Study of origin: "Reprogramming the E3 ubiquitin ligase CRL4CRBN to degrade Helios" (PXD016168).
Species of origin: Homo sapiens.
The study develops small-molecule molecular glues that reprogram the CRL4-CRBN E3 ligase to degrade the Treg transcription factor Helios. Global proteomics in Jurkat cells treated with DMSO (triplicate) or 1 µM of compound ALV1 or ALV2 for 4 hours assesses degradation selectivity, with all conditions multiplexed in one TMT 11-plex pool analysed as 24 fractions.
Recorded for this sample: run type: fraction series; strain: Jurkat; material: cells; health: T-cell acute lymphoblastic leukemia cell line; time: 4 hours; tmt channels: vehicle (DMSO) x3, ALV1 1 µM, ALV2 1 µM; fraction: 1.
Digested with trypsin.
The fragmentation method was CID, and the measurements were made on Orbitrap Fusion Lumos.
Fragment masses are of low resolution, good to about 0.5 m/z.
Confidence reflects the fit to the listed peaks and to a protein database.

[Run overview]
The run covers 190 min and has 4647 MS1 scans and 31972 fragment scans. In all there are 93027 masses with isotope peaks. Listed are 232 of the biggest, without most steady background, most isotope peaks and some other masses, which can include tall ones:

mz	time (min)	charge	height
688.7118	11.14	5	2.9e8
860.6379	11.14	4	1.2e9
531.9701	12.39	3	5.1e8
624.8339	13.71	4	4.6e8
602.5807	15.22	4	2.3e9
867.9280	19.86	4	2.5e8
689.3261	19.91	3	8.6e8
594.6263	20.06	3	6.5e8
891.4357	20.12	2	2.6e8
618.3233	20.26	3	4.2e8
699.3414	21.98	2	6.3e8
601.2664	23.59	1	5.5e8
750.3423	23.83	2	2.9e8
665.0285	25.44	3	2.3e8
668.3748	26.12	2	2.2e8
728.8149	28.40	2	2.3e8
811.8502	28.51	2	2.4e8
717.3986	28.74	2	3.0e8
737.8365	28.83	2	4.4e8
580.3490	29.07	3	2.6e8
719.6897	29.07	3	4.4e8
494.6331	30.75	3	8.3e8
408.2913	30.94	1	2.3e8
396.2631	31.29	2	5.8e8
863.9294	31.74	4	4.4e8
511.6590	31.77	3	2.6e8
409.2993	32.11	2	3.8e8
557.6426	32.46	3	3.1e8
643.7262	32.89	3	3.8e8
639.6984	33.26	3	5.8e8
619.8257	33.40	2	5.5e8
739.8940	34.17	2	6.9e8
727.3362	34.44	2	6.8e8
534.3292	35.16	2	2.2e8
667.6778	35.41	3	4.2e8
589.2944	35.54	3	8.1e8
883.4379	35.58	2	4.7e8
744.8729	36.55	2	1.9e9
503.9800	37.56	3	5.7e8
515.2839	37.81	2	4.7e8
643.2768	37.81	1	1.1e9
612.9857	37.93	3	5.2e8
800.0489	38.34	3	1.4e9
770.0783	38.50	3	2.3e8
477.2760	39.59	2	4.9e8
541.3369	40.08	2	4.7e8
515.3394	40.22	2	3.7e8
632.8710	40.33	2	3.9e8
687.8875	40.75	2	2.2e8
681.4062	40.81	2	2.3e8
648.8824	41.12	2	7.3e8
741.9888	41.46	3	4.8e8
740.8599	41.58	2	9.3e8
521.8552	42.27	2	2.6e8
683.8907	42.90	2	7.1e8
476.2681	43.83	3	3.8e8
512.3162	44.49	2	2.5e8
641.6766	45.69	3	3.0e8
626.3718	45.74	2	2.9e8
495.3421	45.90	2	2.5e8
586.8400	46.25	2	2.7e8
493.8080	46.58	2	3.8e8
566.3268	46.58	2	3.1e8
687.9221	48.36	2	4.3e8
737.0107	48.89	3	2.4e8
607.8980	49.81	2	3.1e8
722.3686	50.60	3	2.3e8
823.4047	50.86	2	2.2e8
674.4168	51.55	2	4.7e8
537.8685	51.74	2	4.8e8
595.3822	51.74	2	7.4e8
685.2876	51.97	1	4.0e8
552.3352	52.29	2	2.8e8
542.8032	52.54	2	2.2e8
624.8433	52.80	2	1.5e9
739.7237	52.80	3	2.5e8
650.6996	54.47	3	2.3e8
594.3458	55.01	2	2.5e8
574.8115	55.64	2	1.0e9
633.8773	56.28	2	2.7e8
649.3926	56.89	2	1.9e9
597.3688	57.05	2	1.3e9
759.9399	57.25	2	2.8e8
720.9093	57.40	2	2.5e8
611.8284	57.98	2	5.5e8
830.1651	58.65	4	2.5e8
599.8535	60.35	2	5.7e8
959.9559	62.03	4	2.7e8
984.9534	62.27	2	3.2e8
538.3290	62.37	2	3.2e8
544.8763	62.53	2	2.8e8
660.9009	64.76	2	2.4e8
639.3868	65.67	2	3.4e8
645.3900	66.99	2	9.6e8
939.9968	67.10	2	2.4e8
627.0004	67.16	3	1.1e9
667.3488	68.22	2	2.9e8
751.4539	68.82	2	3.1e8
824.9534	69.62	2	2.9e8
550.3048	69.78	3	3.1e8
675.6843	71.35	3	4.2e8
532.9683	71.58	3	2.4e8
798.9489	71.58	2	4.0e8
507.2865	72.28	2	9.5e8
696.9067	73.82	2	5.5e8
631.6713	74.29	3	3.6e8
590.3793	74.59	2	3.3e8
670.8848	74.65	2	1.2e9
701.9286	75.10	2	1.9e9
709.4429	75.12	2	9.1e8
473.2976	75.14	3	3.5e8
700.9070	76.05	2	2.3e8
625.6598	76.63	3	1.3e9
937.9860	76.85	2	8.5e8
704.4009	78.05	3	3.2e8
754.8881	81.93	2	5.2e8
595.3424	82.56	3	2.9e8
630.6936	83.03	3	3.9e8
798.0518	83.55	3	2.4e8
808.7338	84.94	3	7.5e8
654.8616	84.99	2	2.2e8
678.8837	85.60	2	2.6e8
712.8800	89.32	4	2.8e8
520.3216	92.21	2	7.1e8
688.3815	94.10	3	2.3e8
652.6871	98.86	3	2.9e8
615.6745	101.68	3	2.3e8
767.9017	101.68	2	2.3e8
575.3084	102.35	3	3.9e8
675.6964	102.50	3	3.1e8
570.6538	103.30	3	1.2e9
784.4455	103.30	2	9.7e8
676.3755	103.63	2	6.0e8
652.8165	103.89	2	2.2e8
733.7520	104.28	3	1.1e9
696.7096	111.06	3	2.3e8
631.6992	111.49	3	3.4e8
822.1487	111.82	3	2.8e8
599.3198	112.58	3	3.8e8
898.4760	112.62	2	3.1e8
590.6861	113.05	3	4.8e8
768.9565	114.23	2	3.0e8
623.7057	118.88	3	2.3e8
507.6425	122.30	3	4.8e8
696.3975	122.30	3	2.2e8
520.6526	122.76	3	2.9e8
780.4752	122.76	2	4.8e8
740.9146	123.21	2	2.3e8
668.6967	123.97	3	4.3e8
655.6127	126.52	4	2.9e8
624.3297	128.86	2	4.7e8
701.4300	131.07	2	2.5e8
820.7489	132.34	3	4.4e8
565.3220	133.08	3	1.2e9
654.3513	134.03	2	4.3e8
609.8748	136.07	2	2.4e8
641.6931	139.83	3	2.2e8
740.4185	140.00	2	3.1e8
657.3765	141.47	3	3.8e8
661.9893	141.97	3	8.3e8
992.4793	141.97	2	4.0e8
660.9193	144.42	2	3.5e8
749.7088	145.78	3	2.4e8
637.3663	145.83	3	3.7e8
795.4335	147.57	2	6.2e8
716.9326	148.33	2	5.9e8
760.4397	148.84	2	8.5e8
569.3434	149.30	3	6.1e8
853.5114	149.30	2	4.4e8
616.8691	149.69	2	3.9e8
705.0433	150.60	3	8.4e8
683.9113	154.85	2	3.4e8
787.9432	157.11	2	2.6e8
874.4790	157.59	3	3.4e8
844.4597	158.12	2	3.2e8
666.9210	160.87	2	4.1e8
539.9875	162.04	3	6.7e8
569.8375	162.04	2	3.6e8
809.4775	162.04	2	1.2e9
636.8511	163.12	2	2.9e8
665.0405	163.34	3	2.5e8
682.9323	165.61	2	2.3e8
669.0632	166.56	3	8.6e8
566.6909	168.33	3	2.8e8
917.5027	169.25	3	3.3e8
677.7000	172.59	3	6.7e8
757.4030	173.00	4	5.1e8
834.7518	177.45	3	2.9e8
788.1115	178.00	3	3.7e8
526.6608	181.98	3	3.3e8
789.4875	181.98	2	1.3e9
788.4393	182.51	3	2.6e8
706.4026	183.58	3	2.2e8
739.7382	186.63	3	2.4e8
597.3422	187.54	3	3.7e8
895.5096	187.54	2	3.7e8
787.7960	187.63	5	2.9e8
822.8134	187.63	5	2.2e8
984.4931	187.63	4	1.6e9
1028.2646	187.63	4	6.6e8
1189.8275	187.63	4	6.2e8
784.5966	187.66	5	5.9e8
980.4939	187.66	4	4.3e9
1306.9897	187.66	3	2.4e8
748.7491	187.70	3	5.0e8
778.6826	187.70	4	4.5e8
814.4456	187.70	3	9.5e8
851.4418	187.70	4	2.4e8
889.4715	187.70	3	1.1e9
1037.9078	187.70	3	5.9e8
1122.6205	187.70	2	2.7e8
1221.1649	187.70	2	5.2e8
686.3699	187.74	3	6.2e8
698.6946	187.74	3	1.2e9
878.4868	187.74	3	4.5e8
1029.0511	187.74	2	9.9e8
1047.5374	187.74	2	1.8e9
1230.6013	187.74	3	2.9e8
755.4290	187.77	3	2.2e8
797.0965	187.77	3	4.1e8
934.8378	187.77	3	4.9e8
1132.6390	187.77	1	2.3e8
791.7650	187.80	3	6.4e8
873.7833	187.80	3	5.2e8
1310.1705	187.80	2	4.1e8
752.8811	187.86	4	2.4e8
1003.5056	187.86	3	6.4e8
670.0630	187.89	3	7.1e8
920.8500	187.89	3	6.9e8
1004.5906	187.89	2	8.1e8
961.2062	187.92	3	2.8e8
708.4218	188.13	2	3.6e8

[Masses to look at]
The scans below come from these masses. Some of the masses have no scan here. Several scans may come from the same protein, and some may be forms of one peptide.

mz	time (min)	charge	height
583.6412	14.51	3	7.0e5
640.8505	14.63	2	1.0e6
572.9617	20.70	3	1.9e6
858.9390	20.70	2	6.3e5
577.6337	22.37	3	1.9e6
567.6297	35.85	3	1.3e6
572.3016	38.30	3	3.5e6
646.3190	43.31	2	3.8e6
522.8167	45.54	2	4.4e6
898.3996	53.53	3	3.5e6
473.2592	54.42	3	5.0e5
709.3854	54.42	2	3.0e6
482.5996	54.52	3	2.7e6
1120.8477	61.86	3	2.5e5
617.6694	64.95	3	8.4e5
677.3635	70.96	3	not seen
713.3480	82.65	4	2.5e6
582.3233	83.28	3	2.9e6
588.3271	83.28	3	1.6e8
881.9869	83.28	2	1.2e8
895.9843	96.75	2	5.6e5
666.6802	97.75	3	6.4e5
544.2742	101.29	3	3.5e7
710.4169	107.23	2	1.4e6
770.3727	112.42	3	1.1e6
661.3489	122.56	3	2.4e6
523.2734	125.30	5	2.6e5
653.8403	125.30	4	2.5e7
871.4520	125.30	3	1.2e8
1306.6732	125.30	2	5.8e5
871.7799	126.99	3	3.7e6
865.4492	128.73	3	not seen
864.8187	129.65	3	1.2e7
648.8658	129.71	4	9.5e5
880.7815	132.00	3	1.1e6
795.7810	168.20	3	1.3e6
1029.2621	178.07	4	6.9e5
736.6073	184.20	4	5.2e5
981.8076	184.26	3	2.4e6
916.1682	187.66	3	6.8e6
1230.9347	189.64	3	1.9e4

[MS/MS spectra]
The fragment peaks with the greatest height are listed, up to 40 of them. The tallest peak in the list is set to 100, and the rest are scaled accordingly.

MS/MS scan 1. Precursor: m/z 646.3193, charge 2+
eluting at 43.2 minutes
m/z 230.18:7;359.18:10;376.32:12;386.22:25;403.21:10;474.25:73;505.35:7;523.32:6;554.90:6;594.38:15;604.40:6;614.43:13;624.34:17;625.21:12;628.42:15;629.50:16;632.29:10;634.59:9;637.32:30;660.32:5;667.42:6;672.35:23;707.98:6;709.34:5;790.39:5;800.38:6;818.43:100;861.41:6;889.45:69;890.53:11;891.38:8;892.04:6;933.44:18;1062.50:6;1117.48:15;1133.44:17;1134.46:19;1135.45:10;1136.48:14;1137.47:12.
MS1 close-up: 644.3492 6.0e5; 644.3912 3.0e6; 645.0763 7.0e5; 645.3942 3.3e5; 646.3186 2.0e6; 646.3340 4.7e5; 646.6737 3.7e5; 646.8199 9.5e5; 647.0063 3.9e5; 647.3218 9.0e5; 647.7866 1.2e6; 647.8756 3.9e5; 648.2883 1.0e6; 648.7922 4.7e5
Annotated peaks: b1 at 359.18 | y3-17 at 386.22 | y3 at 403.21 | y4 or b2 at 474.25 | a4 at 604.40 | b4 at 632.29 | p-18^2 at 637.32 | y5 at 660.32 | a5 at 790.39 | y7 at 818.43 | a6 at 861.41 | b6 at 889.45 | b6+i at 890.53 | y8 at 933.44 | b8 at 1117.48
Candidates, best first:
1. (+229.16)-EDGTWAPMR (99%)
Protein: E3 SUMO-protein ligase PIAS1 (PIAS1, O75925)

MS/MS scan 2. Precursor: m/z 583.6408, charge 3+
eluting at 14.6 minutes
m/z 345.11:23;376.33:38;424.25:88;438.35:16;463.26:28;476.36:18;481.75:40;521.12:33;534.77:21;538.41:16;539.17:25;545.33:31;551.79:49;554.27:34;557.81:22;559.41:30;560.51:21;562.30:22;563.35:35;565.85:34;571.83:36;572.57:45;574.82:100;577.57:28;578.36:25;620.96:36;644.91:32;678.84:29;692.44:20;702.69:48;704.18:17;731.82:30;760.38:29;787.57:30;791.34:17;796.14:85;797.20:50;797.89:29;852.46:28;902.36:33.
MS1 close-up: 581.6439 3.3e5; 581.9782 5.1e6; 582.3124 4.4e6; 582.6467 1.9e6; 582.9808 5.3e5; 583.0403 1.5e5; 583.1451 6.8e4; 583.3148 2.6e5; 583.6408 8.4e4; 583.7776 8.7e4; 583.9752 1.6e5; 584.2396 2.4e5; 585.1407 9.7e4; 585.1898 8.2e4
Annotated peaks: no ion series assigned
Candidates, best first: no peptide assigned

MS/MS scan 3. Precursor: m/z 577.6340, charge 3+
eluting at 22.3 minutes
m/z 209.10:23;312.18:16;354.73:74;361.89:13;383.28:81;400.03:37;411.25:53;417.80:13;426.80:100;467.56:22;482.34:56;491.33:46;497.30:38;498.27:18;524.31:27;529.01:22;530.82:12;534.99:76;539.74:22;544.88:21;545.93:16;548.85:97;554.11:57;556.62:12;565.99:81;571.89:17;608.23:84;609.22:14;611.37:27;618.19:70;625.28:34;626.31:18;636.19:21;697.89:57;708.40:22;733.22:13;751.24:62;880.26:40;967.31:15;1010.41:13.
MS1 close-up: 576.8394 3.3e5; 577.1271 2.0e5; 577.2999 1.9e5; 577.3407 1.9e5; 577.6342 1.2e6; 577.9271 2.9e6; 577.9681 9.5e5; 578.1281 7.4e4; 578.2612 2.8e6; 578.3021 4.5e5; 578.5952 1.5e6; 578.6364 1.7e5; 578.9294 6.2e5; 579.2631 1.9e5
Annotated peaks: b6^2 at 361.89 | y4 or y8^2 at 400.03 | b9^2 at 467.56 | y5 at 497.30 | y12^2 at 554.11 | p-18^3 at 571.89 | b12^2 at 618.19 | b5 at 625.28 | b5+i at 626.31
Candidates, best first:
1. (+229.16)-SGPPGPPGGPGM(+15.99)PPGGR(+14.02) (35%)
2. other (65%)
Protein: Far upstream element-binding protein 2 (KHSRP, Q92945), if the peptide is right

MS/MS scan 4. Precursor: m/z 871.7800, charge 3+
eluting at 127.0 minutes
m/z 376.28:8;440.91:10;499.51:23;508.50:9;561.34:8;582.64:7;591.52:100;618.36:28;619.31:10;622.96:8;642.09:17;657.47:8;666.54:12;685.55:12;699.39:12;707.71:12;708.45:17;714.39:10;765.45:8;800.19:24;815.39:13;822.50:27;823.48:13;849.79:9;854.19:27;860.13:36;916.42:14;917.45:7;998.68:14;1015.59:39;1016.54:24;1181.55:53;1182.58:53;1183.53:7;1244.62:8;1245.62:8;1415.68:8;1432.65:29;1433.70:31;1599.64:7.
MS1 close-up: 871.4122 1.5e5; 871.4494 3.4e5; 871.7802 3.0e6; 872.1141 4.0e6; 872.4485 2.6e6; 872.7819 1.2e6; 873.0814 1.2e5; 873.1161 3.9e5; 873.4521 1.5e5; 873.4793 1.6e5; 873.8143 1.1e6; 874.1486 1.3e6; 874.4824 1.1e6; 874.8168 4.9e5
Annotated peaks: y1 at 376.28 | b9^2 at 508.50 | y3 at 561.34 | y9^2 at 591.52 | y4 at 618.36 | y4+i at 619.31 | b11^2 at 622.96 | y10^2 at 642.09 | b12-18^2 at 657.47 | b12^2 at 666.54 | y11^2 at 685.55 | b6 at 714.39 | y5 at 765.45 | y13^2 at 800.19 | b7 at 815.39 | y6 at 822.50 | y6+i at 823.48 | y14^2 at 849.79 | b8 at 916.42 | b8+i at 917.45 | b18^2 at 998.68 | b9 at 1015.59 | b9+i at 1016.54 | y9 at 1181.55 | b11 at 1244.62 | b13-17 at 1415.68 | b13 at 1432.65 | b13+i at 1433.70
Candidates, best first:
1. (+229.16)-IGGDAATTVNN(+0.98)STPDFGFGGQK(+229.16) (60%)
2. (+229.16)-IGGDAATTVN(+0.98)NSTPDFGFGGQK(+229.16) (35%)
The peaks do not settle the modification site.
Protein: Far upstream element-binding protein 2 (KHSRP, Q92945)

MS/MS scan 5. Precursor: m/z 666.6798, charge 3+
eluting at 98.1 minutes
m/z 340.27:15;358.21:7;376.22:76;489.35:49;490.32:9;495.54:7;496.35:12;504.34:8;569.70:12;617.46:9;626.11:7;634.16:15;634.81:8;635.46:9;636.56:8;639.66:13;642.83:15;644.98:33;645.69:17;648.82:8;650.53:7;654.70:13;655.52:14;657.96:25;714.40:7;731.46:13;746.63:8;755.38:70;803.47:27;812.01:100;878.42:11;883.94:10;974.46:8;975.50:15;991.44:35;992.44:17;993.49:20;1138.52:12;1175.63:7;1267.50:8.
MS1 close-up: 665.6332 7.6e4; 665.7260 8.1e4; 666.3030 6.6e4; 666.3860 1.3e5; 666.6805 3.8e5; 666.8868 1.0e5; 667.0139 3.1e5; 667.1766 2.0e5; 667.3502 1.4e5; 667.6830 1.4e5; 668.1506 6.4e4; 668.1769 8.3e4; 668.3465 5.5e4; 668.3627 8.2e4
Annotated peaks: y1-18 at 358.21 | y1 at 376.22 | y2 at 489.35 | y2+i at 490.32 | b6^2 at 496.35 | y6^2 at 504.34 | b7^2 at 569.70 | y3 at 617.46 | b3 or b8^2 at 634.16 | y4-17 at 714.40 | y4 at 731.46 | b10^2 at 755.38 | b11^2 at 812.01 | b5 at 878.42 | b6-17 at 974.46 | b6 at 991.44 | b6+i at 992.44 | b7 at 1138.52 | b8 at 1267.50
Candidates, best first:
1. (+229.16)-EM(+15.99)QEDIFENQLK(+229.16) (99%)
Protein: Centrosomal protein of 120 kDa (CEP120, Q8N960)

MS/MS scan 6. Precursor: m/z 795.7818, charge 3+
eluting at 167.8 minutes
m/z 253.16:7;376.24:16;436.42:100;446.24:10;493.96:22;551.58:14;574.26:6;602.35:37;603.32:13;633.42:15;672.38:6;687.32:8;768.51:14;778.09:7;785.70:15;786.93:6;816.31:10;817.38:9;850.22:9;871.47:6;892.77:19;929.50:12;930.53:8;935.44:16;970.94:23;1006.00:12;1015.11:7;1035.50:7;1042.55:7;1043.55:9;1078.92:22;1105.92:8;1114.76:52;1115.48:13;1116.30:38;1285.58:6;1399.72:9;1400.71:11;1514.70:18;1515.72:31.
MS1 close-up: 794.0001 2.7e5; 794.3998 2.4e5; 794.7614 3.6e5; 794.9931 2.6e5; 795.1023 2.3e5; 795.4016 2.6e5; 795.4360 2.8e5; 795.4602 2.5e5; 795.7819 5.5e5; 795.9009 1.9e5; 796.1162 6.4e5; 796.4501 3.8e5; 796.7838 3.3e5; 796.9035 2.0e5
Annotated peaks: y2^2 at 253.16 | y1 at 376.24 | y5^2 at 436.42 | b2 at 446.24 | y6^2 at 493.96 | y7^2 at 551.58 | b4 at 574.26 | y3 at 602.35 | y3+i at 603.32 | y9^2 at 672.38 | b5 at 687.32 | y11^2 at 785.70 | b6 at 816.31 | y12^2 at 850.22 | y5 at 871.47 | b14^2 at 892.77 | b7 at 929.50 | b7+i at 930.53 | y14^2 at 935.44 | y15^2 at 970.94 | b16^2 at 1006.00 | y16^2 at 1035.50 | b8 at 1042.55 | b11 at 1399.72 | b12 at 1514.70
Candidates, best first:
1. (+229.16)-SEAGIELIIEDDIRPEK(+229.16) (99%)
Protein: Myb-related protein B (MYBL2, P10244)

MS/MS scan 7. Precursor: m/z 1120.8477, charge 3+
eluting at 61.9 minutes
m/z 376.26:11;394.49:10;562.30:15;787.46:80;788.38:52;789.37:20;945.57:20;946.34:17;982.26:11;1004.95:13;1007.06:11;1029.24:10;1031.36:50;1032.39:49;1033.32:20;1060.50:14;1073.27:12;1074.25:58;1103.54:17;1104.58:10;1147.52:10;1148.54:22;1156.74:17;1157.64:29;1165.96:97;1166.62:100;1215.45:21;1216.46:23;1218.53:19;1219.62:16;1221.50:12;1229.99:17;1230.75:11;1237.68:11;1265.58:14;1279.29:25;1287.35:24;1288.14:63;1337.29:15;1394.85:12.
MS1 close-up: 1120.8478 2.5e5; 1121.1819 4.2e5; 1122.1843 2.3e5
Annotated peaks: y1 at 376.26 | y5^2 or b7^2 at 394.49 | y3 at 562.30 | y5 at 787.46 | y7 at 945.57 | b9 at 1031.36 | y8 at 1060.50 | y9 at 1147.52 | y21-18^2 at 1156.74 | y21^2 at 1165.96 | b11 at 1215.45 | y10 at 1218.53 | y10+i at 1219.62 | y22^2 at 1229.99 | y23^2 or b25^2 at 1287.35
Candidates, best first:
1. EESPMDVDQPSPSAQDTQSIASDGTPQGEK(+229.16) (90%)
Protein: E3 ubiquitin-protein ligase HUWE1 (HUWE1, Q7Z6Z7)

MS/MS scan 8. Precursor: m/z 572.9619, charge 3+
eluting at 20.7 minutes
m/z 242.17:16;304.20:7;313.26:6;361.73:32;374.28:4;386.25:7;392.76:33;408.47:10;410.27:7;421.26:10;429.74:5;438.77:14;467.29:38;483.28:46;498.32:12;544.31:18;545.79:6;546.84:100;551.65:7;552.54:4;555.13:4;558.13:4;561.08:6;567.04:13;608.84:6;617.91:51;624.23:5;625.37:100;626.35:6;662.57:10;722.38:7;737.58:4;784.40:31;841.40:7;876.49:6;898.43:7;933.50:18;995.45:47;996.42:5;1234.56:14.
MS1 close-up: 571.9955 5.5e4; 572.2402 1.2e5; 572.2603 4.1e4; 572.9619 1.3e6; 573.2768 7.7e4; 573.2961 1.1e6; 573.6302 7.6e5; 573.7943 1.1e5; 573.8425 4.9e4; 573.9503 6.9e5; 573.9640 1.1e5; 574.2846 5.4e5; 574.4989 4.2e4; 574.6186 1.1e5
Annotated peaks: y5^2 at 242.17 | b5^2 at 313.26 | b6^2 at 361.73 | b2 at 374.28 | y4 at 386.25 | y8^2 at 392.76 | b7^2 at 410.27 | y9^2 at 421.26 | b8-18^2 at 429.74 | b8^2 at 438.77 | b9^2 at 467.29 | y5 at 483.28 | y11^2 at 498.32 | b11^2 at 544.31 | y12^2 at 546.84 | p-18^3 at 567.04 | b12-18^2 at 608.84 | b12^2 at 617.91 | b5 at 625.37 | b5+i at 626.35 | b6 at 722.38 | y8 at 784.40 | y9 at 841.40 | b8 at 876.49 | y10 at 898.43 | b9 at 933.50 | y11 at 995.45 | y11+i at 996.42 | b12 at 1234.56
Candidates, best first:
1. (+229.16)-SGPPGPPGGPGM(+15.99)PPGGR (99%)
Protein: Far upstream element-binding protein 2 (KHSRP, Q92945)

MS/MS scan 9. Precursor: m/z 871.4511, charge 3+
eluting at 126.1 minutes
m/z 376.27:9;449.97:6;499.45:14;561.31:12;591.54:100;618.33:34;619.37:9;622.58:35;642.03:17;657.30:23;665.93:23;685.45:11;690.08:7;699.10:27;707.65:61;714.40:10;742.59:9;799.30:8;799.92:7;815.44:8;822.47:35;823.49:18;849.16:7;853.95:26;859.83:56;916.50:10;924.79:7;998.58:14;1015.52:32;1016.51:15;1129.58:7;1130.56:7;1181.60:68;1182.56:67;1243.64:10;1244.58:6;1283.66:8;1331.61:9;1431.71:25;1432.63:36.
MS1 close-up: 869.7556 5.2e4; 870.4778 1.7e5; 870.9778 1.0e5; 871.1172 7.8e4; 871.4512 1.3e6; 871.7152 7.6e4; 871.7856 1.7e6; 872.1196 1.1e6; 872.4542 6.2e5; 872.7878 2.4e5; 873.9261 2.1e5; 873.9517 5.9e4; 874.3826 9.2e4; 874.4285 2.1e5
Annotated peaks: y1 at 376.27 | y3 at 561.31 | y9^2 at 591.54 | y4 at 618.33 | y4+i at 619.37 | b11^2 at 622.58 | y10^2 at 642.03 | b12-18^2 or b12-17^2 at 657.30 | b12^2 at 665.93 | y11^2 at 685.45 | b13-18^2 at 707.65 | b6 at 714.40 | y12^2 at 742.59 | y13^2 at 799.30 | b7 at 815.44 | y6 at 822.47 | y6+i at 823.49 | y14^2 at 849.16 | b8 at 916.50 | b17^2 at 924.79 | b9 at 1015.52 | b9+i at 1016.51 | b10 at 1129.58 | y9 at 1181.60 | b11 at 1243.64 | b11+i at 1244.58 | b13 at 1431.71
Candidates, best first:
1. (+229.16)-IGGDAATTVNNSTPDFGFGGQK(+229.16) (99%)
Protein: Far upstream element-binding protein 2 (KHSRP, Q92945)

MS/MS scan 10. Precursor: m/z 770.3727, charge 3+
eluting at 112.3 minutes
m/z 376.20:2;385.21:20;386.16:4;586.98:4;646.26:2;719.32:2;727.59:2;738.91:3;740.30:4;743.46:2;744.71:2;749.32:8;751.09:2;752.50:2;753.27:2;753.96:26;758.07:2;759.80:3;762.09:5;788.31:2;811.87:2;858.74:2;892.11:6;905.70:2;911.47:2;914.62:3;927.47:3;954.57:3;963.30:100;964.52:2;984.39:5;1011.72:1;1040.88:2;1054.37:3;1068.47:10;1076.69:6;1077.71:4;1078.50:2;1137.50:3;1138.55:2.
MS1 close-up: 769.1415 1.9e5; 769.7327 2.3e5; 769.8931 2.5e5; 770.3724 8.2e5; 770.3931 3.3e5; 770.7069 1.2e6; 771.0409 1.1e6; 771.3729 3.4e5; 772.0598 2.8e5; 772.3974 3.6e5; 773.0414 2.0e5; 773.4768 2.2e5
Annotated peaks: y3 at 385.21 | y3+i at 386.16 | y9^2 at 586.98 | b10-18^2 at 753.96 | b13^2 at 963.30 | b15^2 or y8-17 at 1068.47 | b7 at 1137.50 | b7+i at 1138.55
Candidates, best first:
1. (+229.16)-ITFC(+57.02)C(+57.02)PESWNERDPIR (99%)
Protein: E3 ISG15--protein ligase HERC5 (HERC5, Q9UII4)

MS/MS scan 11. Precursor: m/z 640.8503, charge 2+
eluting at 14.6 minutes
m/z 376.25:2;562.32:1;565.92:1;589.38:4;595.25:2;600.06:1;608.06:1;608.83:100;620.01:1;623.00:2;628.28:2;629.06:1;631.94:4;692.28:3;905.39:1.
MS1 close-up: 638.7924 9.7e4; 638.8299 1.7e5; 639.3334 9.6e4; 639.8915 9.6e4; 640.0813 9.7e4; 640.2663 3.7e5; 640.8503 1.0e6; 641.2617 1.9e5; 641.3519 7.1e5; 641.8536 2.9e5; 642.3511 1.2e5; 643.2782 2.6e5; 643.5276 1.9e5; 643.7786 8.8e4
Annotated peaks: y1 at 376.25 | y4 at 589.38 | p-18^2 at 631.94 | b4 at 692.28 | b7 at 905.39
Candidates, best first:
1. (+229.16)-AM(+15.99)EDGGVK(+229.16) (50%)
2. (+229.16)-SDEMNVK(+229.16) (40%)
Different peptides fit this precursor.
Protein: Vacuolar fusion protein CCZ1 homolog (CCZ1, P86791), if the peptide is right

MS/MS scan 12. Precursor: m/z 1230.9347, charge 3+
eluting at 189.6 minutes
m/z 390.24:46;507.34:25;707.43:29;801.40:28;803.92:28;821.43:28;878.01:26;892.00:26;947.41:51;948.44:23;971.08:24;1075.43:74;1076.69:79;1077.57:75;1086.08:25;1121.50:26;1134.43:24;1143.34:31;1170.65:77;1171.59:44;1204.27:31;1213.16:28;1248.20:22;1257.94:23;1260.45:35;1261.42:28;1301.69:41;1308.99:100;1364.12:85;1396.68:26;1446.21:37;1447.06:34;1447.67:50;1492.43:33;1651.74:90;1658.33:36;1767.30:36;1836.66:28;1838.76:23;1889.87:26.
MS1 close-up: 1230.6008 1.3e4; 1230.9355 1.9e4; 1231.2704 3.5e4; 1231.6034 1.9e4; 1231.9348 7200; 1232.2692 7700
Annotated peaks: no ion series assigned
Candidates, best first: unidentified

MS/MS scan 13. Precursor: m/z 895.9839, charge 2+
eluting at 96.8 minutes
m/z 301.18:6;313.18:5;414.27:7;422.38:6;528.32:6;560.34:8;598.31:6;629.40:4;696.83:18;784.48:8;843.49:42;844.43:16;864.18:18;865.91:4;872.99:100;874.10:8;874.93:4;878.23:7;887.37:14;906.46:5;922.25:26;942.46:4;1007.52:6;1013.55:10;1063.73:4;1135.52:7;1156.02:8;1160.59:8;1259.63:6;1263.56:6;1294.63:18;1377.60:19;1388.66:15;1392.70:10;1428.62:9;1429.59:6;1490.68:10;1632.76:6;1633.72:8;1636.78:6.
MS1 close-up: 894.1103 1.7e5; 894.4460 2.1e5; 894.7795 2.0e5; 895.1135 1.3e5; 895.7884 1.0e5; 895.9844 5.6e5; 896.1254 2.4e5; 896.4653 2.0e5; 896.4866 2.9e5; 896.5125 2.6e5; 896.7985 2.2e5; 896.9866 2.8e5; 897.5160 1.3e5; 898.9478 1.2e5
Annotated peaks: b1 at 301.18 | b2 at 414.27 | b3 at 528.32 | b5 at 784.48 | y8 at 906.46 | b7 at 942.46 | y9 at 1007.52 | b8 at 1013.55 | y10 at 1135.52 | b9 at 1160.59 | b10 at 1259.63 | y11 at 1263.56 | y12 at 1377.60 | b11 at 1388.66 | y13 at 1490.68
Candidates, best first:
1. (+229.16)-AINQQTGAFVEIS(+27.99)R (85%)
2. other (15%)
Protein: Far upstream element-binding protein 2 (KHSRP, Q92945)

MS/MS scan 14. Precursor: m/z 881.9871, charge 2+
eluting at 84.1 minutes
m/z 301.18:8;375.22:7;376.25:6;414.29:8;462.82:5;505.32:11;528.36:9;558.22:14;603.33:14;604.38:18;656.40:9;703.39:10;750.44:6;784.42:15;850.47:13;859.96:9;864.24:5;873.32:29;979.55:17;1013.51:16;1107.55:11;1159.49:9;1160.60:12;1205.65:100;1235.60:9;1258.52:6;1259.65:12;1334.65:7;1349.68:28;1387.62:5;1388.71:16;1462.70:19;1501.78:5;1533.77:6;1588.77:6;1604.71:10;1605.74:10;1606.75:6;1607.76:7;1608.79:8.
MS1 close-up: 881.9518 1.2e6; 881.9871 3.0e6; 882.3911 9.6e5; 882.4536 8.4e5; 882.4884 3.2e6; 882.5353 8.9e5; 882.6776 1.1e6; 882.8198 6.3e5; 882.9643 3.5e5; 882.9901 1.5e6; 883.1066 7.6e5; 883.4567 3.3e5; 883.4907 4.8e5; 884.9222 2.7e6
Relative to scan 13, the neutral mass is about 27.99 Da lighter. Shared peaks include scan 13's b1, b2, b3, b5, b8, b9, b10 and b11. Moved by the same mass: scan 13's y9 to 979.55, y10 to 1107.55, y11 to 1235.60, y12 to 1349.68, y13 to 1462.70.
Annotated peaks: b1 at 301.18 | y3 at 375.22 | b2 at 414.29 | b3 at 528.36 | y5 at 603.33 | b4 at 656.40 | y6 at 750.44 | b5 at 784.42 | y9 at 979.55 | b8 at 1013.51 | y10 at 1107.55 | b9 at 1160.60 | y11 at 1235.60 | b10 at 1259.65 | y12 at 1349.68 | b11 at 1388.71 | y13 at 1462.70 | b12 at 1501.78 | b13 at 1588.77
Candidates, best first:
1. (+229.16)-AINQQTGAFVEISR (99%)
Protein: Far upstream element-binding protein 2 (KHSRP, Q92945)

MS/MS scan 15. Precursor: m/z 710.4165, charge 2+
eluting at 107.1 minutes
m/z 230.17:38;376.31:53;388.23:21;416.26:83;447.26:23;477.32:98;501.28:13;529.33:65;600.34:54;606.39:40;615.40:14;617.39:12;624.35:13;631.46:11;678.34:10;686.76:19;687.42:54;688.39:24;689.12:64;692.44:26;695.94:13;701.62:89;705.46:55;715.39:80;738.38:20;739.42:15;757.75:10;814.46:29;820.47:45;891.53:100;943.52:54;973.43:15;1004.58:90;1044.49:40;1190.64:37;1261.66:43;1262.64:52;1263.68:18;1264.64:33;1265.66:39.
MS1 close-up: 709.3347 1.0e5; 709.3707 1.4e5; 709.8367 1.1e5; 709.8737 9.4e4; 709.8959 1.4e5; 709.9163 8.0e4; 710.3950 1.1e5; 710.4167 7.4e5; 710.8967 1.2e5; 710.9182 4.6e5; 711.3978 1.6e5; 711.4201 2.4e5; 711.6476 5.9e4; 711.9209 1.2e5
Annotated peaks: y1 at 376.31 | a1 at 388.23 | b1 at 416.26 | y2 at 477.32 | a2 at 501.28 | b2 at 529.33 | b3 at 600.34 | y3 at 606.39 | p-18^2 at 701.62 | y4 at 705.46 | b4 at 715.39 | b5 at 814.46 | y5 at 820.47 | y6 at 891.53 | b6 at 943.52 | y7 at 1004.58 | b7 at 1044.49
Candidates, best first:
1. (+229.16)-WIADVETK(+229.16) (99%)
Protein: E3 ISG15--protein ligase HERC5 (HERC5, Q9UII4)

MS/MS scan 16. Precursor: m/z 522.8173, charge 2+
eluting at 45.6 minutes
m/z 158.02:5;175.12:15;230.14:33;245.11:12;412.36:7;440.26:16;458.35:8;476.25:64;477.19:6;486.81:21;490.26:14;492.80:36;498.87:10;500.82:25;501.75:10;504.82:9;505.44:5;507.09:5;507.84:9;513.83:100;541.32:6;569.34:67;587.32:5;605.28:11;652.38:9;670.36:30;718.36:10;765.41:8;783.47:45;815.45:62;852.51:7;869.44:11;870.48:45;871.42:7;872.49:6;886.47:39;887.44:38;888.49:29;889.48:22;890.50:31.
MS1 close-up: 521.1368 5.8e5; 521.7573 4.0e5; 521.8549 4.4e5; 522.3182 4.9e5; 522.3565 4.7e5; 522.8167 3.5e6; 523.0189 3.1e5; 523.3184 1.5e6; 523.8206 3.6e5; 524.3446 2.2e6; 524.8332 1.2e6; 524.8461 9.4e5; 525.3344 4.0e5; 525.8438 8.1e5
Annotated peaks: y1-17 at 158.02 | y1 at 175.12 | y2-17 at 245.11 | a2 at 412.36 | b2 at 440.26 | y4-18 at 458.35 | y4 at 476.25 | y4+i at 477.19 | p-18^2 at 513.83 | a3 at 541.32 | b3 at 569.34 | y5-18 at 587.32 | y5 at 605.28 | b4-18 at 652.38 | b4 at 670.36 | y6 at 718.36 | b5-18 at 765.41 | b5 at 783.47 | b6-18 at 852.51 | b6 at 870.48 | b6+i at 871.42
Candidates, best first:
1. (+229.16)-PLETLSR (98%)
Protein: E3 ubiquitin-protein ligase HUWE1 (HUWE1, Q7Z6Z7) (or a close relative)

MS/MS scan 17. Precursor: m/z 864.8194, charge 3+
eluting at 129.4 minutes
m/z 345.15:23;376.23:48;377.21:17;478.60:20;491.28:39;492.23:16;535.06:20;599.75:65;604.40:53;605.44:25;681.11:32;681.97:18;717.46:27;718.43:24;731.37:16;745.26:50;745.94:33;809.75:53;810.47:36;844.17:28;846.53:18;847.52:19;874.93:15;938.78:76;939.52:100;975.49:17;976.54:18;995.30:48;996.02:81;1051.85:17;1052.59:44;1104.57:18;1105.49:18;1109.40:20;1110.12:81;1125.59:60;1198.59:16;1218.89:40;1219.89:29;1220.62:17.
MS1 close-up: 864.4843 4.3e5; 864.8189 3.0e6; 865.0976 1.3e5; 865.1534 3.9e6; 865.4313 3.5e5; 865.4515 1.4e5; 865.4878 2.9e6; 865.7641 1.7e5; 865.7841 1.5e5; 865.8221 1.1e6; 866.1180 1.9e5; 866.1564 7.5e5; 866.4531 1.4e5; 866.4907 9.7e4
Annotated peaks: b1 at 345.15 | y1 at 376.23 | y1+i at 377.21 | b5^2 at 478.60 | y2 at 491.28 | y2+i at 492.23 | b6^2 at 535.06 | y3 at 604.40 | y3+i at 605.44 | b8^2 at 681.11 | y4 at 717.46 | a3 or y14^3 at 731.37 | b9^2 at 745.26 | b10^2 at 809.75 | y5 at 846.53 | b12^2 at 938.78 | y6 at 975.49 | b13^2 at 995.30 | b14^2 at 1051.85 | y7 at 1104.57 | b15^2 at 1109.40
Candidates, best first:
1. (+229.16)-DGK(+229.16)PVIEYQEEELLDK(+229.16) (99%)
Protein: Vacuolar fusion protein CCZ1 homolog (CCZ1, P86791)

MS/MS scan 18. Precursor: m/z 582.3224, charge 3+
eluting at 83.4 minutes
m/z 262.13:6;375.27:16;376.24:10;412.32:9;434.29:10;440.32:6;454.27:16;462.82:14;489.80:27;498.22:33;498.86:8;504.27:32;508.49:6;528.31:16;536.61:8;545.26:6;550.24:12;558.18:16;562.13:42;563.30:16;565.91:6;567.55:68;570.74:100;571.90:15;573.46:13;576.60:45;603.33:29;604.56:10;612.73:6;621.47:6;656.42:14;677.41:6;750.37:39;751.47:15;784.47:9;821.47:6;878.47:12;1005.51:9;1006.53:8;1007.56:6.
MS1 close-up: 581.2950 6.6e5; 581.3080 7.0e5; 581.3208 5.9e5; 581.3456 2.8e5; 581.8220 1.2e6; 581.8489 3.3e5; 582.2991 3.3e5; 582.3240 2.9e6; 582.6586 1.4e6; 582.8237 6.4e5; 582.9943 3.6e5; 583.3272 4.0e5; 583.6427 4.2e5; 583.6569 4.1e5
Compared with scan 14, the neutral mass is about 18.01 Da lighter. The peaks in common include that scan's b3, b4, b5, y3, y5 and y6.
Annotated peaks: y2 at 262.13 | y3 at 375.27 | b6^2 at 434.29 | b7^2 at 462.82 | b8^2 at 498.22 | y4 at 504.27 | b3 at 528.31 | y10^2 at 545.26 | p-18^3 at 576.60 | y5 at 603.33 | b10^2 at 621.47 | b4 at 656.42 | y6 at 750.37 | y6+i at 751.47 | b5 at 784.47 | y7 at 821.47 | y8 at 878.47
Candidates, best first:
1. (+229.16)-AINQQT(-18.01)GAFVEISR (90%)
Protein: Far upstream element-binding protein 2 (KHSRP, Q92945)

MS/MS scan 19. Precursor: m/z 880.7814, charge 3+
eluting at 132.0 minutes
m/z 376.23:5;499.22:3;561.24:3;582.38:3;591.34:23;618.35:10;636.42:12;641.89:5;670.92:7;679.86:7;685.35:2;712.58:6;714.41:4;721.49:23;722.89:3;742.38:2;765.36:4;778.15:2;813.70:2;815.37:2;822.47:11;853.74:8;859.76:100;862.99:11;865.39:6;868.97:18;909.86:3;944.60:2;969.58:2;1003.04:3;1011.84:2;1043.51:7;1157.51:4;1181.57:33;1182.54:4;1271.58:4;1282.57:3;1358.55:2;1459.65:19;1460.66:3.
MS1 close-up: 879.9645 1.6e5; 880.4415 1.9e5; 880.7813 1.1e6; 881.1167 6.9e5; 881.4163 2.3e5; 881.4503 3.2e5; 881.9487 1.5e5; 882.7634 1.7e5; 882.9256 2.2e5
Against scan 9, the neutral mass is about 27.99 Da heavier. Recurring here: that scan's y3, y4, y6, y9, y9^2, y10^2, y11^2 and y12^2. Moved by the same mass, divided by the ion's charge: scan 9's b9 to 1043.51, b10 to 1157.51, b11 to 1271.58, b11^2 to 636.42, b12^2 to 679.86.
Annotated peaks: y1 at 376.23 | y3 at 561.24 | y9^2 at 591.34 | y4 at 618.35 | b11^2 at 636.42 | y10^2 at 641.89 | b12-18^2 at 670.92 | b12^2 at 679.86 | y11^2 at 685.35 | b6 at 714.41 | b13-18^2 at 721.49 | y12^2 at 742.38 | y5 at 765.36 | b7 at 815.37 | y6 at 822.47 | b16^2 at 909.86 | y7 at 969.58 | b18-18^2 at 1003.04 | b9 at 1043.51 | b10 at 1157.51 | y9 at 1181.57 | y9+i at 1182.54 | b11 at 1271.58 | y10 at 1282.57 | b12 at 1358.55 | b13 at 1459.65 | b13+i at 1460.66
Candidates, best first:
1. (+229.16)-IGGDAATT(+27.99)VNNSTPDFGFGGQK(+229.16) (75%)
2. (+229.16)-IGGDAAT(+27.99)TVNNSTPDFGFGGQK(+229.16) (10%)
3. other (15%)
The peaks do not settle the modification site.
Protein: Far upstream element-binding protein 2 (KHSRP, Q92945)

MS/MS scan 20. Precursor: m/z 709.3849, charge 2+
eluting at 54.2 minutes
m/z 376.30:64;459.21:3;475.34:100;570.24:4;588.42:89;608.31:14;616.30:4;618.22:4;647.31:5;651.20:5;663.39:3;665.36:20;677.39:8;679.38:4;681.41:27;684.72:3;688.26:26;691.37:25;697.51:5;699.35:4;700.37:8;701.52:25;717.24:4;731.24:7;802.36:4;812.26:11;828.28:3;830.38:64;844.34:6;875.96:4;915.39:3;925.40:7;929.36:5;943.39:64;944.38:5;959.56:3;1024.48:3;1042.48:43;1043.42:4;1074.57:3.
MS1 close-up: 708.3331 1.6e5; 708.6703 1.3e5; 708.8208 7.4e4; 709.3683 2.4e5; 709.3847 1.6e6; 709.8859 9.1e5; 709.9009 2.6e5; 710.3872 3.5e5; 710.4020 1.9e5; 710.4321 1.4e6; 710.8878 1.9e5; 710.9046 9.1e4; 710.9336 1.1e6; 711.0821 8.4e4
Annotated peaks: y1 at 376.30 | b4 at 459.21 | y2 at 475.34 | b5-18 at 570.24 | y3 at 588.42 | b6-18 at 699.35 | y4 at 701.52 | b6 at 717.24 | a7 at 802.36 | b7-18 at 812.26 | b7 at 830.38 | a8 at 915.39 | b8-18 at 925.40 | b8 at 943.39 | b8+i at 944.38 | y6 at 959.56 | b9-18 at 1024.48 | b9 at 1042.48 | b9+i at 1043.42 | y7 at 1074.57
Candidates, best first:
1. VDEDEEIIVK(+229.16) (99%)
Protein: Vacuolar fusion protein CCZ1 homolog (CCZ1, P86791)

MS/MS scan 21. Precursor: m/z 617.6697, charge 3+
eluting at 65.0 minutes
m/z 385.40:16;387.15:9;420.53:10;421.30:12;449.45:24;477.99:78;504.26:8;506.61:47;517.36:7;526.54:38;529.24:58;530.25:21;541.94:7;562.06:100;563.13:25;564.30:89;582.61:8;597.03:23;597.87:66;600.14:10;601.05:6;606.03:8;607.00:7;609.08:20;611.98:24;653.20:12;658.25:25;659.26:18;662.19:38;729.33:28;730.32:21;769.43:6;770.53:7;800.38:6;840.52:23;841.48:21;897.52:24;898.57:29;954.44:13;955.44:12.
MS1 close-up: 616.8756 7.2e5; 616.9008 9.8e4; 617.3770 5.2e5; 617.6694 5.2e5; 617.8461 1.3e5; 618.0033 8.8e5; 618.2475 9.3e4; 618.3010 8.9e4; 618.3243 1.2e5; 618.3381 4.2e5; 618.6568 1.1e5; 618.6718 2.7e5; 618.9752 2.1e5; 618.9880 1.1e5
Annotated peaks: b7^2 at 385.40 | b9^2 at 449.45 | y9^2 at 477.99 | y10^2 at 506.61 | b11-18^2 at 517.36 | b11^2 at 526.54 | y4 at 529.24 | y4+i at 530.25 | y11^2 at 541.94 | b12^2 at 562.06 | p-18^3 at 611.98 | y5 at 658.25 | b14^2 at 662.19 | y6 at 729.33 | b7 at 769.43 | y7 at 800.38 | b8 at 840.52 | b9 at 897.52 | y9 at 954.44
Candidates, best first:
1. (+229.16)-LAALGGGAGPGAAEPEQR (90%)
Protein: Taperin (TPRN, Q4KMQ1)

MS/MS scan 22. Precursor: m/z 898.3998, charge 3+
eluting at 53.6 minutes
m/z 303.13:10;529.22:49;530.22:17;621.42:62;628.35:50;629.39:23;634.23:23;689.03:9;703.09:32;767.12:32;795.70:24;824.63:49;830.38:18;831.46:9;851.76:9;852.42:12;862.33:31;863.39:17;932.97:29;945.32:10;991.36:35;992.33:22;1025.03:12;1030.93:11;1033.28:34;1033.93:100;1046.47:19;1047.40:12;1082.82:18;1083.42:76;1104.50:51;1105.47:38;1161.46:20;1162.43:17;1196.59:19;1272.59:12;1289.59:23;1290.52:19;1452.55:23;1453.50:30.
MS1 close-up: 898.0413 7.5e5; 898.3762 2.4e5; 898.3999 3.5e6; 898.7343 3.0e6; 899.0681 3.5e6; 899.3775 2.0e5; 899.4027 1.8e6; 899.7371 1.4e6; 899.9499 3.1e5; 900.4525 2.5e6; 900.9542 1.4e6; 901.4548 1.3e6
Annotated peaks: y2 at 303.13 | y4 at 529.22 | y4+i at 530.22 | b8^2 at 621.42 | y5 at 628.35 | y5+i at 629.39 | b3 at 634.23 | b9^2 at 703.09 | b10^2 at 767.12 | y13^2 at 795.70 | b11^2 at 824.63 | y7 at 830.38 | y7+i at 831.46 | y14^2 at 851.76 | b5 at 862.33 | b5+i at 863.39 | y8 at 945.32 | b6 at 991.36 | b6+i at 992.33 | y17^2 at 1030.93 | b15^2 at 1033.28 | y9 at 1046.47 | y9+i at 1047.40 | b16^2 at 1083.42 | b7 at 1104.50 | b7+i at 1105.47 | y10 at 1161.46 | y10+i at 1162.43 | y11 at 1289.59 | y11+i at 1290.52 | y12 at 1452.55
Candidates, best first:
1. (+229.16)-C(+57.02)EDLDELHYQDTDSDVPEQR (99%)
Protein: Myb-related protein B (MYBL2, P10244)

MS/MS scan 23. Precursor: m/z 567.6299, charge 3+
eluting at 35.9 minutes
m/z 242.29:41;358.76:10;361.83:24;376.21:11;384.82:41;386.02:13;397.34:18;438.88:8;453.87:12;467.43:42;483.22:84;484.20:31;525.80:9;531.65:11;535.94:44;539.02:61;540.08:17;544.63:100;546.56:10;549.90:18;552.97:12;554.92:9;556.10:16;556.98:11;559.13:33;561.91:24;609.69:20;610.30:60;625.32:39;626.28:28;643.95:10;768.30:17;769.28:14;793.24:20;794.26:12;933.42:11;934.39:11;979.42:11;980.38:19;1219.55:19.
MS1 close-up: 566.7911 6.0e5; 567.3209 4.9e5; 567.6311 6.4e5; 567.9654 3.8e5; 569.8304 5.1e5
Relative to scan 8, the neutral mass is about 16.00 Da lighter. The peaks in common include that scan's b5, b6^2, b8^2, b9, b9^2, b11^2, y5 and y5^2. Moved by the same mass, divided by the ion's charge: scan 8's b12^2 to 610.30, y8 to 768.30, y8^2 to 384.82, y11 to 979.42, y12^2 to 539.02.
Annotated peaks: y5^2 at 242.29 | b6^2 at 361.83 | y8^2 at 384.82 | b8^2 at 438.88 | b9^2 at 467.43 | y5 at 483.22 | y5+i at 484.20 | y12^2 at 539.02 | b11^2 at 544.63 | p-18^3 at 561.91 | b12^2 at 610.30 | b5 at 625.32 | y8 at 768.30 | b9 at 933.42 | y11 at 979.42
Candidates, best first:
1. (+229.16)-SGPPGPPGGPGMPPGGR (90%)
Protein: Far upstream element-binding protein 2 (KHSRP, Q92945)

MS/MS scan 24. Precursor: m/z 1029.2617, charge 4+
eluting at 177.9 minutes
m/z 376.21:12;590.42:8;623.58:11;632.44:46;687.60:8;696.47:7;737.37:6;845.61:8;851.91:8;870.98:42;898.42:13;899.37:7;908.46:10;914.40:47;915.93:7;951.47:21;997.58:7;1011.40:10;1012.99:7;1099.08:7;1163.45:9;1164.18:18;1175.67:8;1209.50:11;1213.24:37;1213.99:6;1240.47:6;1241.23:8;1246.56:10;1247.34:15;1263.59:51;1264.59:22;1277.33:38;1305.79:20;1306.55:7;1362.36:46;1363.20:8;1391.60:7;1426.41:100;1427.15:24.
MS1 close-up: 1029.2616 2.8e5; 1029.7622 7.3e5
Annotated peaks: y1 at 376.21 | y3 at 590.42 | y9^2 at 632.44 | y10^2 at 696.47 | y4 at 737.37 | y13^2 at 845.61 | b17^3 at 851.91 | b18^3 at 870.98 | b19^3 at 908.46 | b14^2 at 1099.08 | b15^2 at 1163.45 | b26^3 or b7-17 at 1175.67 | b27^3 at 1209.50 | b16^2 at 1213.24 | y9-17 at 1246.56 | b28^3 at 1247.34 | y9 at 1263.59 | y9+i at 1264.59 | b17^2 at 1277.33 | b18^2 at 1305.79 | b19^2 at 1362.36 | y10 at 1391.60 | b20^2 at 1426.41
Candidates, best first:
1. (+229.16)-HQYYNQEWTLWDRFEVQGLQPNGEEM(+15.99)TLK(+229.16) (90%)
Protein: Ubiquitin-like modifier-activating enzyme 1 (UBA1, P22314)

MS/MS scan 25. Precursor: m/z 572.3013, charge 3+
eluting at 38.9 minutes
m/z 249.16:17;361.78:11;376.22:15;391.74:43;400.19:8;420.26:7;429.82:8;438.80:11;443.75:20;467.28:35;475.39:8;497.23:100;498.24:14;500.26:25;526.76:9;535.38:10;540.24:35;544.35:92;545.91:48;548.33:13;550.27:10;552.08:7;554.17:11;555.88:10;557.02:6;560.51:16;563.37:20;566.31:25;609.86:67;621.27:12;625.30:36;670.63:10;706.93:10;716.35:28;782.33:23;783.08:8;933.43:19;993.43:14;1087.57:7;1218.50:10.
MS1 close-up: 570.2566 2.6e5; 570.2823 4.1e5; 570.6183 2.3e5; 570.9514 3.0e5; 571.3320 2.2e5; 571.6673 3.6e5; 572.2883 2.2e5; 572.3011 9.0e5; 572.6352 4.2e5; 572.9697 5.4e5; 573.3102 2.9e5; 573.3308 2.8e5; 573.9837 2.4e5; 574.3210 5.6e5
Annotated peaks: y5^2 at 249.16 | b6^2 at 361.78 | y8^2 at 391.74 | y4 at 400.19 | y9^2 at 420.26 | b8-18^2 at 429.82 | b8^2 at 438.80 | b9^2 at 467.28 | y5 at 497.23 | y5+i at 498.24 | b11-18^2 at 535.38 | a4 at 540.24 | b11^2 at 544.35 | y12^2 at 545.91 | b4-18 at 550.27 | p-18^3 at 566.31 | b12^2 at 609.86 | b5 at 625.30 | b14^2 at 706.93 | y8 at 782.33 | b9 at 933.43 | y11 at 993.43 | b11 at 1087.57 | b12 at 1218.50
Candidates, best first:
1. (+229.16)-SGPPGPPGGPGMPPGGR(+14.02) (40%)
2. other (60%)
Protein: Far upstream element-binding protein 2 (KHSRP, Q92945), if the peptide is right

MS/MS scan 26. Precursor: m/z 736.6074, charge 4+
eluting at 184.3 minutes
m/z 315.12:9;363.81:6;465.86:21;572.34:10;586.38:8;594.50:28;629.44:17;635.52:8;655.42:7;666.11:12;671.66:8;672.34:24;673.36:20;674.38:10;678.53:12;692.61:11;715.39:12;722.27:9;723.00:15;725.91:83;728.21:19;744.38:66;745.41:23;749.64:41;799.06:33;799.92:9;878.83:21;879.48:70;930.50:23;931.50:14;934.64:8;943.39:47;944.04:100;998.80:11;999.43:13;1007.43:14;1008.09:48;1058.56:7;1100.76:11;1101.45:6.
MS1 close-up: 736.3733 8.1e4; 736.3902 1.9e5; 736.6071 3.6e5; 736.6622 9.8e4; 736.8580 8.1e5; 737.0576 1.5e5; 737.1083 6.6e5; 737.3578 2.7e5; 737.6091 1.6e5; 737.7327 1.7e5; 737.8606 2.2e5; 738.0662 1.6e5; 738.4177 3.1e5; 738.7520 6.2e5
Annotated peaks: b6^2 at 465.86 | b3 at 572.34 | y15^3 at 586.38 | b8^2 at 594.50 | y16^3 at 629.44 | y11^2 at 635.52 | b4-18 at 655.42 | y17^3 at 672.34 | y12^2 at 692.61 | y6-17 at 722.27 | b5 at 744.38 | b5+i at 745.41 | y13^2 at 749.64 | y14^2 at 799.06 | y15^2 at 878.83 | b6 at 930.50 | b6+i at 931.50 | y16-18^2 at 934.64 | y16^2 at 943.39 | y17^2 at 1007.43 | b7 at 1058.56 | y18^2 at 1100.76
Candidates, best first:
1. (+229.16)-NDITAWQEC(+57.02)VNNSMAQLEHQAVR (90%)
Protein: Pre-mRNA-splicing factor SPF27 (BCAS2, O75934)

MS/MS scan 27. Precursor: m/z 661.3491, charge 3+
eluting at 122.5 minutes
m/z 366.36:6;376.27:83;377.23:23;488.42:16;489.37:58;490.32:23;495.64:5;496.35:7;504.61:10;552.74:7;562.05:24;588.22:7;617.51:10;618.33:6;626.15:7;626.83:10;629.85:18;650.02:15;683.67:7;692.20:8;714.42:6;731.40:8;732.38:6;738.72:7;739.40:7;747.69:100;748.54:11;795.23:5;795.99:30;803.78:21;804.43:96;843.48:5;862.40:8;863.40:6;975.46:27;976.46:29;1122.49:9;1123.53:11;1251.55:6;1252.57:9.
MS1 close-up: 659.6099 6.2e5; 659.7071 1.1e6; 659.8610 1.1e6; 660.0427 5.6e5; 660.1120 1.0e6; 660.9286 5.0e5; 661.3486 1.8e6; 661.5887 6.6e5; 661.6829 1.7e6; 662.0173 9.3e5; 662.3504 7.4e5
Against scan 5, the neutral mass is about 15.99 Da lighter. Shared peaks include scan 5's y1, y2, y3, y4 and y6^2. Shifted by that mass, divided by the ion's charge: that scan's b5 to 862.40, b6 to 975.46, b6^2 to 488.42, b7 to 1122.49, b7^2 to 562.05.
Annotated peaks: y4^2 at 366.36 | y1 at 376.27 | y1+i at 377.23 | b6^2 at 488.42 | y2 at 489.37 | y6^2 at 504.61 | b7^2 at 562.05 | y3 at 617.51 | y4-17 at 714.42 | y4 at 731.40 | b10^2 at 747.69 | y5-17 at 843.48 | b5 at 862.40 | b6 at 975.46 | b7 at 1122.49 | b8 at 1251.55
Candidates, best first:
1. (+229.16)-EMQEDIFENQLK(+229.16) (99%)
Protein: Centrosomal protein of 120 kDa (CEP120, Q8N960)

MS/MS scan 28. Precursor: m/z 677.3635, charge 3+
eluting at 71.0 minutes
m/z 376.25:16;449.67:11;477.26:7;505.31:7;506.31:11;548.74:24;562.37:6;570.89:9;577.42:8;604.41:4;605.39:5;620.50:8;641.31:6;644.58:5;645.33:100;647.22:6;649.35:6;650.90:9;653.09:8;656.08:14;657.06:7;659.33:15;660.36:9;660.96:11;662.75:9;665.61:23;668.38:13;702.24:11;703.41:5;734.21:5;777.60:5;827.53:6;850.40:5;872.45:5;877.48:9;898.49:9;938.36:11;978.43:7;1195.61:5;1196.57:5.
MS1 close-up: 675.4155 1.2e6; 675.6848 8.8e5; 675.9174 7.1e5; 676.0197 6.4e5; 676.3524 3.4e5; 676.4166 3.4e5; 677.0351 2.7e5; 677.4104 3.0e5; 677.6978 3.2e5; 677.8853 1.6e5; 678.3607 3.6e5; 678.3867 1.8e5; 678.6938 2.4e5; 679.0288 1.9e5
Annotated peaks: y1 at 376.25 | b7^2 at 449.67 | y2 at 505.31 | b8^2 at 506.31 | b9^2 at 570.89 | b10^2 at 605.39 | b11^2 at 656.08 | y10^2 at 659.33 | y4-18 at 702.24 | b6 at 827.53 | b7 at 898.49
Candidates, best first:
1. (+229.16)-GNDTPLALES(-18.01)TNTEK(+229.16) (25%)
2. (+229.16)-GNDTPLALEST(-18.01)NTEK(+229.16) (10%)
3. other (65%)
The peaks do not settle the modification site.
Protein: E3 ubiquitin-protein ligase HUWE1 (HUWE1, Q7Z6Z7), if the peptide is right

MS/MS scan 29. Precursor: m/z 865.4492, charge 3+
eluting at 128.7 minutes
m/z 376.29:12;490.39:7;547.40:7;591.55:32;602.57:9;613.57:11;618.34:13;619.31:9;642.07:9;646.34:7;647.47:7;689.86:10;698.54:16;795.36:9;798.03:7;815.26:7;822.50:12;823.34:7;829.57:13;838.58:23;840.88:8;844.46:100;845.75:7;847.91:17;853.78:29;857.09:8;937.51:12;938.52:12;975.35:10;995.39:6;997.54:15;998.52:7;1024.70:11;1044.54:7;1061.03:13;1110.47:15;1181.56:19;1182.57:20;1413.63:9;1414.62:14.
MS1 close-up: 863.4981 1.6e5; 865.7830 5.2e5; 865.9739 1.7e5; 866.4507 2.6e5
Annotated peaks: y1 at 376.29 | y9^2 at 591.55 | b11^2 at 613.57 | y4 at 618.34 | y10^2 at 642.07 | b13-18^2 at 698.54 | y6 at 822.50 | y6+i at 823.34 | b9 at 997.54 | b9+i at 998.52 | b21^2 at 1110.47 | y9 at 1181.56 | b13 at 1413.63
Candidates, best first:
1. (+229.16)-IGGDAATT(-18.01)VNNSTPDFGFGGQK(+229.16) (20%)
2. (+229.16)-EM(+15.99)IPFAVVGSDHEYQVNGK(+229.16) (15%)
3. (+229.16)-IGGDAATTVNNS(-18.01)TPDFGFGGQK(+229.16) (5%)
4. (+229.16)-IGGDAATTVNNST(-18.01)PDFGFGGQK(+229.16) (5%)
5. other (55%)
Protein: Far upstream element-binding protein 2 (KHSRP, Q92945), if the peptide is right

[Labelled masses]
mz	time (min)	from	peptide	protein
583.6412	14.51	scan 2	unknown	-
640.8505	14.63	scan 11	(+229.16)-AM(+15.99)EDGGVK(+229.16) (uncertain)	CCZ1, if the peptide is right
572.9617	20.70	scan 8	(+229.16)-SGPPGPPGGPGM(+15.99)PPGGR	KHSRP
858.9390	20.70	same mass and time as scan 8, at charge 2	(+229.16)-SGPPGPPGGPGM(+15.99)PPGGR	KHSRP
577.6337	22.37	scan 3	(+229.16)-SGPPGPPGGPGM(+15.99)PPGGR(+14.02) (only a guess)	KHSRP, if the peptide is right
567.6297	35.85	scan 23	(+229.16)-SGPPGPPGGPGMPPGGR	KHSRP
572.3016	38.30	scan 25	(+229.16)-SGPPGPPGGPGMPPGGR(+14.02) (only a guess)	KHSRP, if the peptide is right
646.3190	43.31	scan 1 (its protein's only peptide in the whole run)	(+229.16)-EDGTWAPMR	PIAS1 (rests on one peptide)
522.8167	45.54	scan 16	(+229.16)-PLETLSR	HUWE1 (or a close relative)
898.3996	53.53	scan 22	(+229.16)-C(+57.02)EDLDELHYQDTDSDVPEQR	MYBL2
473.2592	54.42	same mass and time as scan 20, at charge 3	VDEDEEIIVK(+229.16)	CCZ1
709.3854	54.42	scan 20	VDEDEEIIVK(+229.16)	CCZ1
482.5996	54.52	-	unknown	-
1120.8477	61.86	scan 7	EESPMDVDQPSPSAQDTQSIASDGTPQGEK(+229.16)	HUWE1
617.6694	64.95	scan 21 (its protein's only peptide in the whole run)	(+229.16)-LAALGGGAGPGAAEPEQR	TPRN (rests on one peptide)
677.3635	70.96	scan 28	(+229.16)-GNDTPLALES(-18.01)TNTEK(+229.16) (only a guess)	HUWE1, if the peptide is right
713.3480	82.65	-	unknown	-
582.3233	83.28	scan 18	(+229.16)-AINQQT(-18.01)GAFVEISR	KHSRP
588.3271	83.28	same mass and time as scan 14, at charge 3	(+229.16)-AINQQTGAFVEISR	KHSRP
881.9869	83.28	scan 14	(+229.16)-AINQQTGAFVEISR	KHSRP
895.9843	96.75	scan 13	(+229.16)-AINQQTGAFVEIS(+27.99)R	KHSRP
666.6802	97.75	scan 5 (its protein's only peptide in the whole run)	(+229.16)-EM(+15.99)QEDIFENQLK(+229.16)	CEP120 (rests on one peptide)
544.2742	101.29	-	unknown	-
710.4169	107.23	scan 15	(+229.16)-WIADVETK(+229.16)	HERC5
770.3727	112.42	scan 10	(+229.16)-ITFC(+57.02)C(+57.02)PESWNERDPIR	HERC5
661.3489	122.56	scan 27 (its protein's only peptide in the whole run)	(+229.16)-EMQEDIFENQLK(+229.16)	CEP120 (rests on one peptide)
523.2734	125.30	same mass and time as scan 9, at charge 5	(+229.16)-IGGDAATTVNNSTPDFGFGGQK(+229.16)	KHSRP
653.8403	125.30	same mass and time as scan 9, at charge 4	(+229.16)-IGGDAATTVNNSTPDFGFGGQK(+229.16)	KHSRP
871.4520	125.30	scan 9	(+229.16)-IGGDAATTVNNSTPDFGFGGQK(+229.16)	KHSRP
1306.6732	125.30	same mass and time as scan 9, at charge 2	(+229.16)-IGGDAATTVNNSTPDFGFGGQK(+229.16)	KHSRP
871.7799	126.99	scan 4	(+229.16)-IGGDAATTVNN(+0.98)STPDFGFGGQK(+229.16) (site uncertain)	KHSRP
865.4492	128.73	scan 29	(+229.16)-IGGDAATT(-18.01)VNNSTPDFGFGGQK(+229.16) (only a guess)	KHSRP, if the peptide is right
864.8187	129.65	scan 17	(+229.16)-DGK(+229.16)PVIEYQEEELLDK(+229.16)	CCZ1
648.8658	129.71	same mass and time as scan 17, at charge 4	(+229.16)-DGK(+229.16)PVIEYQEEELLDK(+229.16)	CCZ1
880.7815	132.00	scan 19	(+229.16)-IGGDAATT(+27.99)VNNSTPDFGFGGQK(+229.16) (site uncertain)	KHSRP
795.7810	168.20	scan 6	(+229.16)-SEAGIELIIEDDIRPEK(+229.16)	MYBL2
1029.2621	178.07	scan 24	(+229.16)-HQYYNQEWTLWDRFEVQGLQPNGEEM(+15.99)TLK(+229.16)	UBA1
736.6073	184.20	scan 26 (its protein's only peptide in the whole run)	(+229.16)-NDITAWQEC(+57.02)VNNSMAQLEHQAVR	BCAS2 (rests on one peptide)
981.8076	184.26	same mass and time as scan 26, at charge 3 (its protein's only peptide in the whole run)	(+229.16)-NDITAWQEC(+57.02)VNNSMAQLEHQAVR	BCAS2 (rests on one peptide)
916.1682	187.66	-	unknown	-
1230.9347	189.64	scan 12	unknown	-

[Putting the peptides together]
- Scans 4, 8, 9, 13, 14, 18, 19 and 23: 3 peptides of Far upstream element-binding protein 2 (KHSRP, Q92945). These scans cover residues 88-109, 395-411 and 449-462 of its 711 residues. Scans 3, 25 and 29 may belong here too.
- Scans 6 and 22: 2 peptides of Myb-related protein B (MYBL2, P10244). These scans cover residues 7-26 and 551-567 of its 700 residues.
- Scans 7 and 16: 2 peptides of E3 ubiquitin-protein ligase HUWE1 (HUWE1, Q7Z6Z7). These scans cover residues 2249-2255 and 3806-3835 of its 4374 residues. 1 of the peptides could also come from a close relative. Scan 28 may belong here too.
- Scans 10 and 15: 2 peptides of E3 ISG15--protein ligase HERC5 (HERC5, Q9UII4). These scans cover residues 399-406 and 975-990 of its 1024 residues.
- Scans 17 and 20: 2 peptides of Vacuolar fusion protein CCZ1 homolog (CCZ1, P86791). These scans cover residues 117-132 and 423-432 of its 482 residues. Scan 11 may belong here too.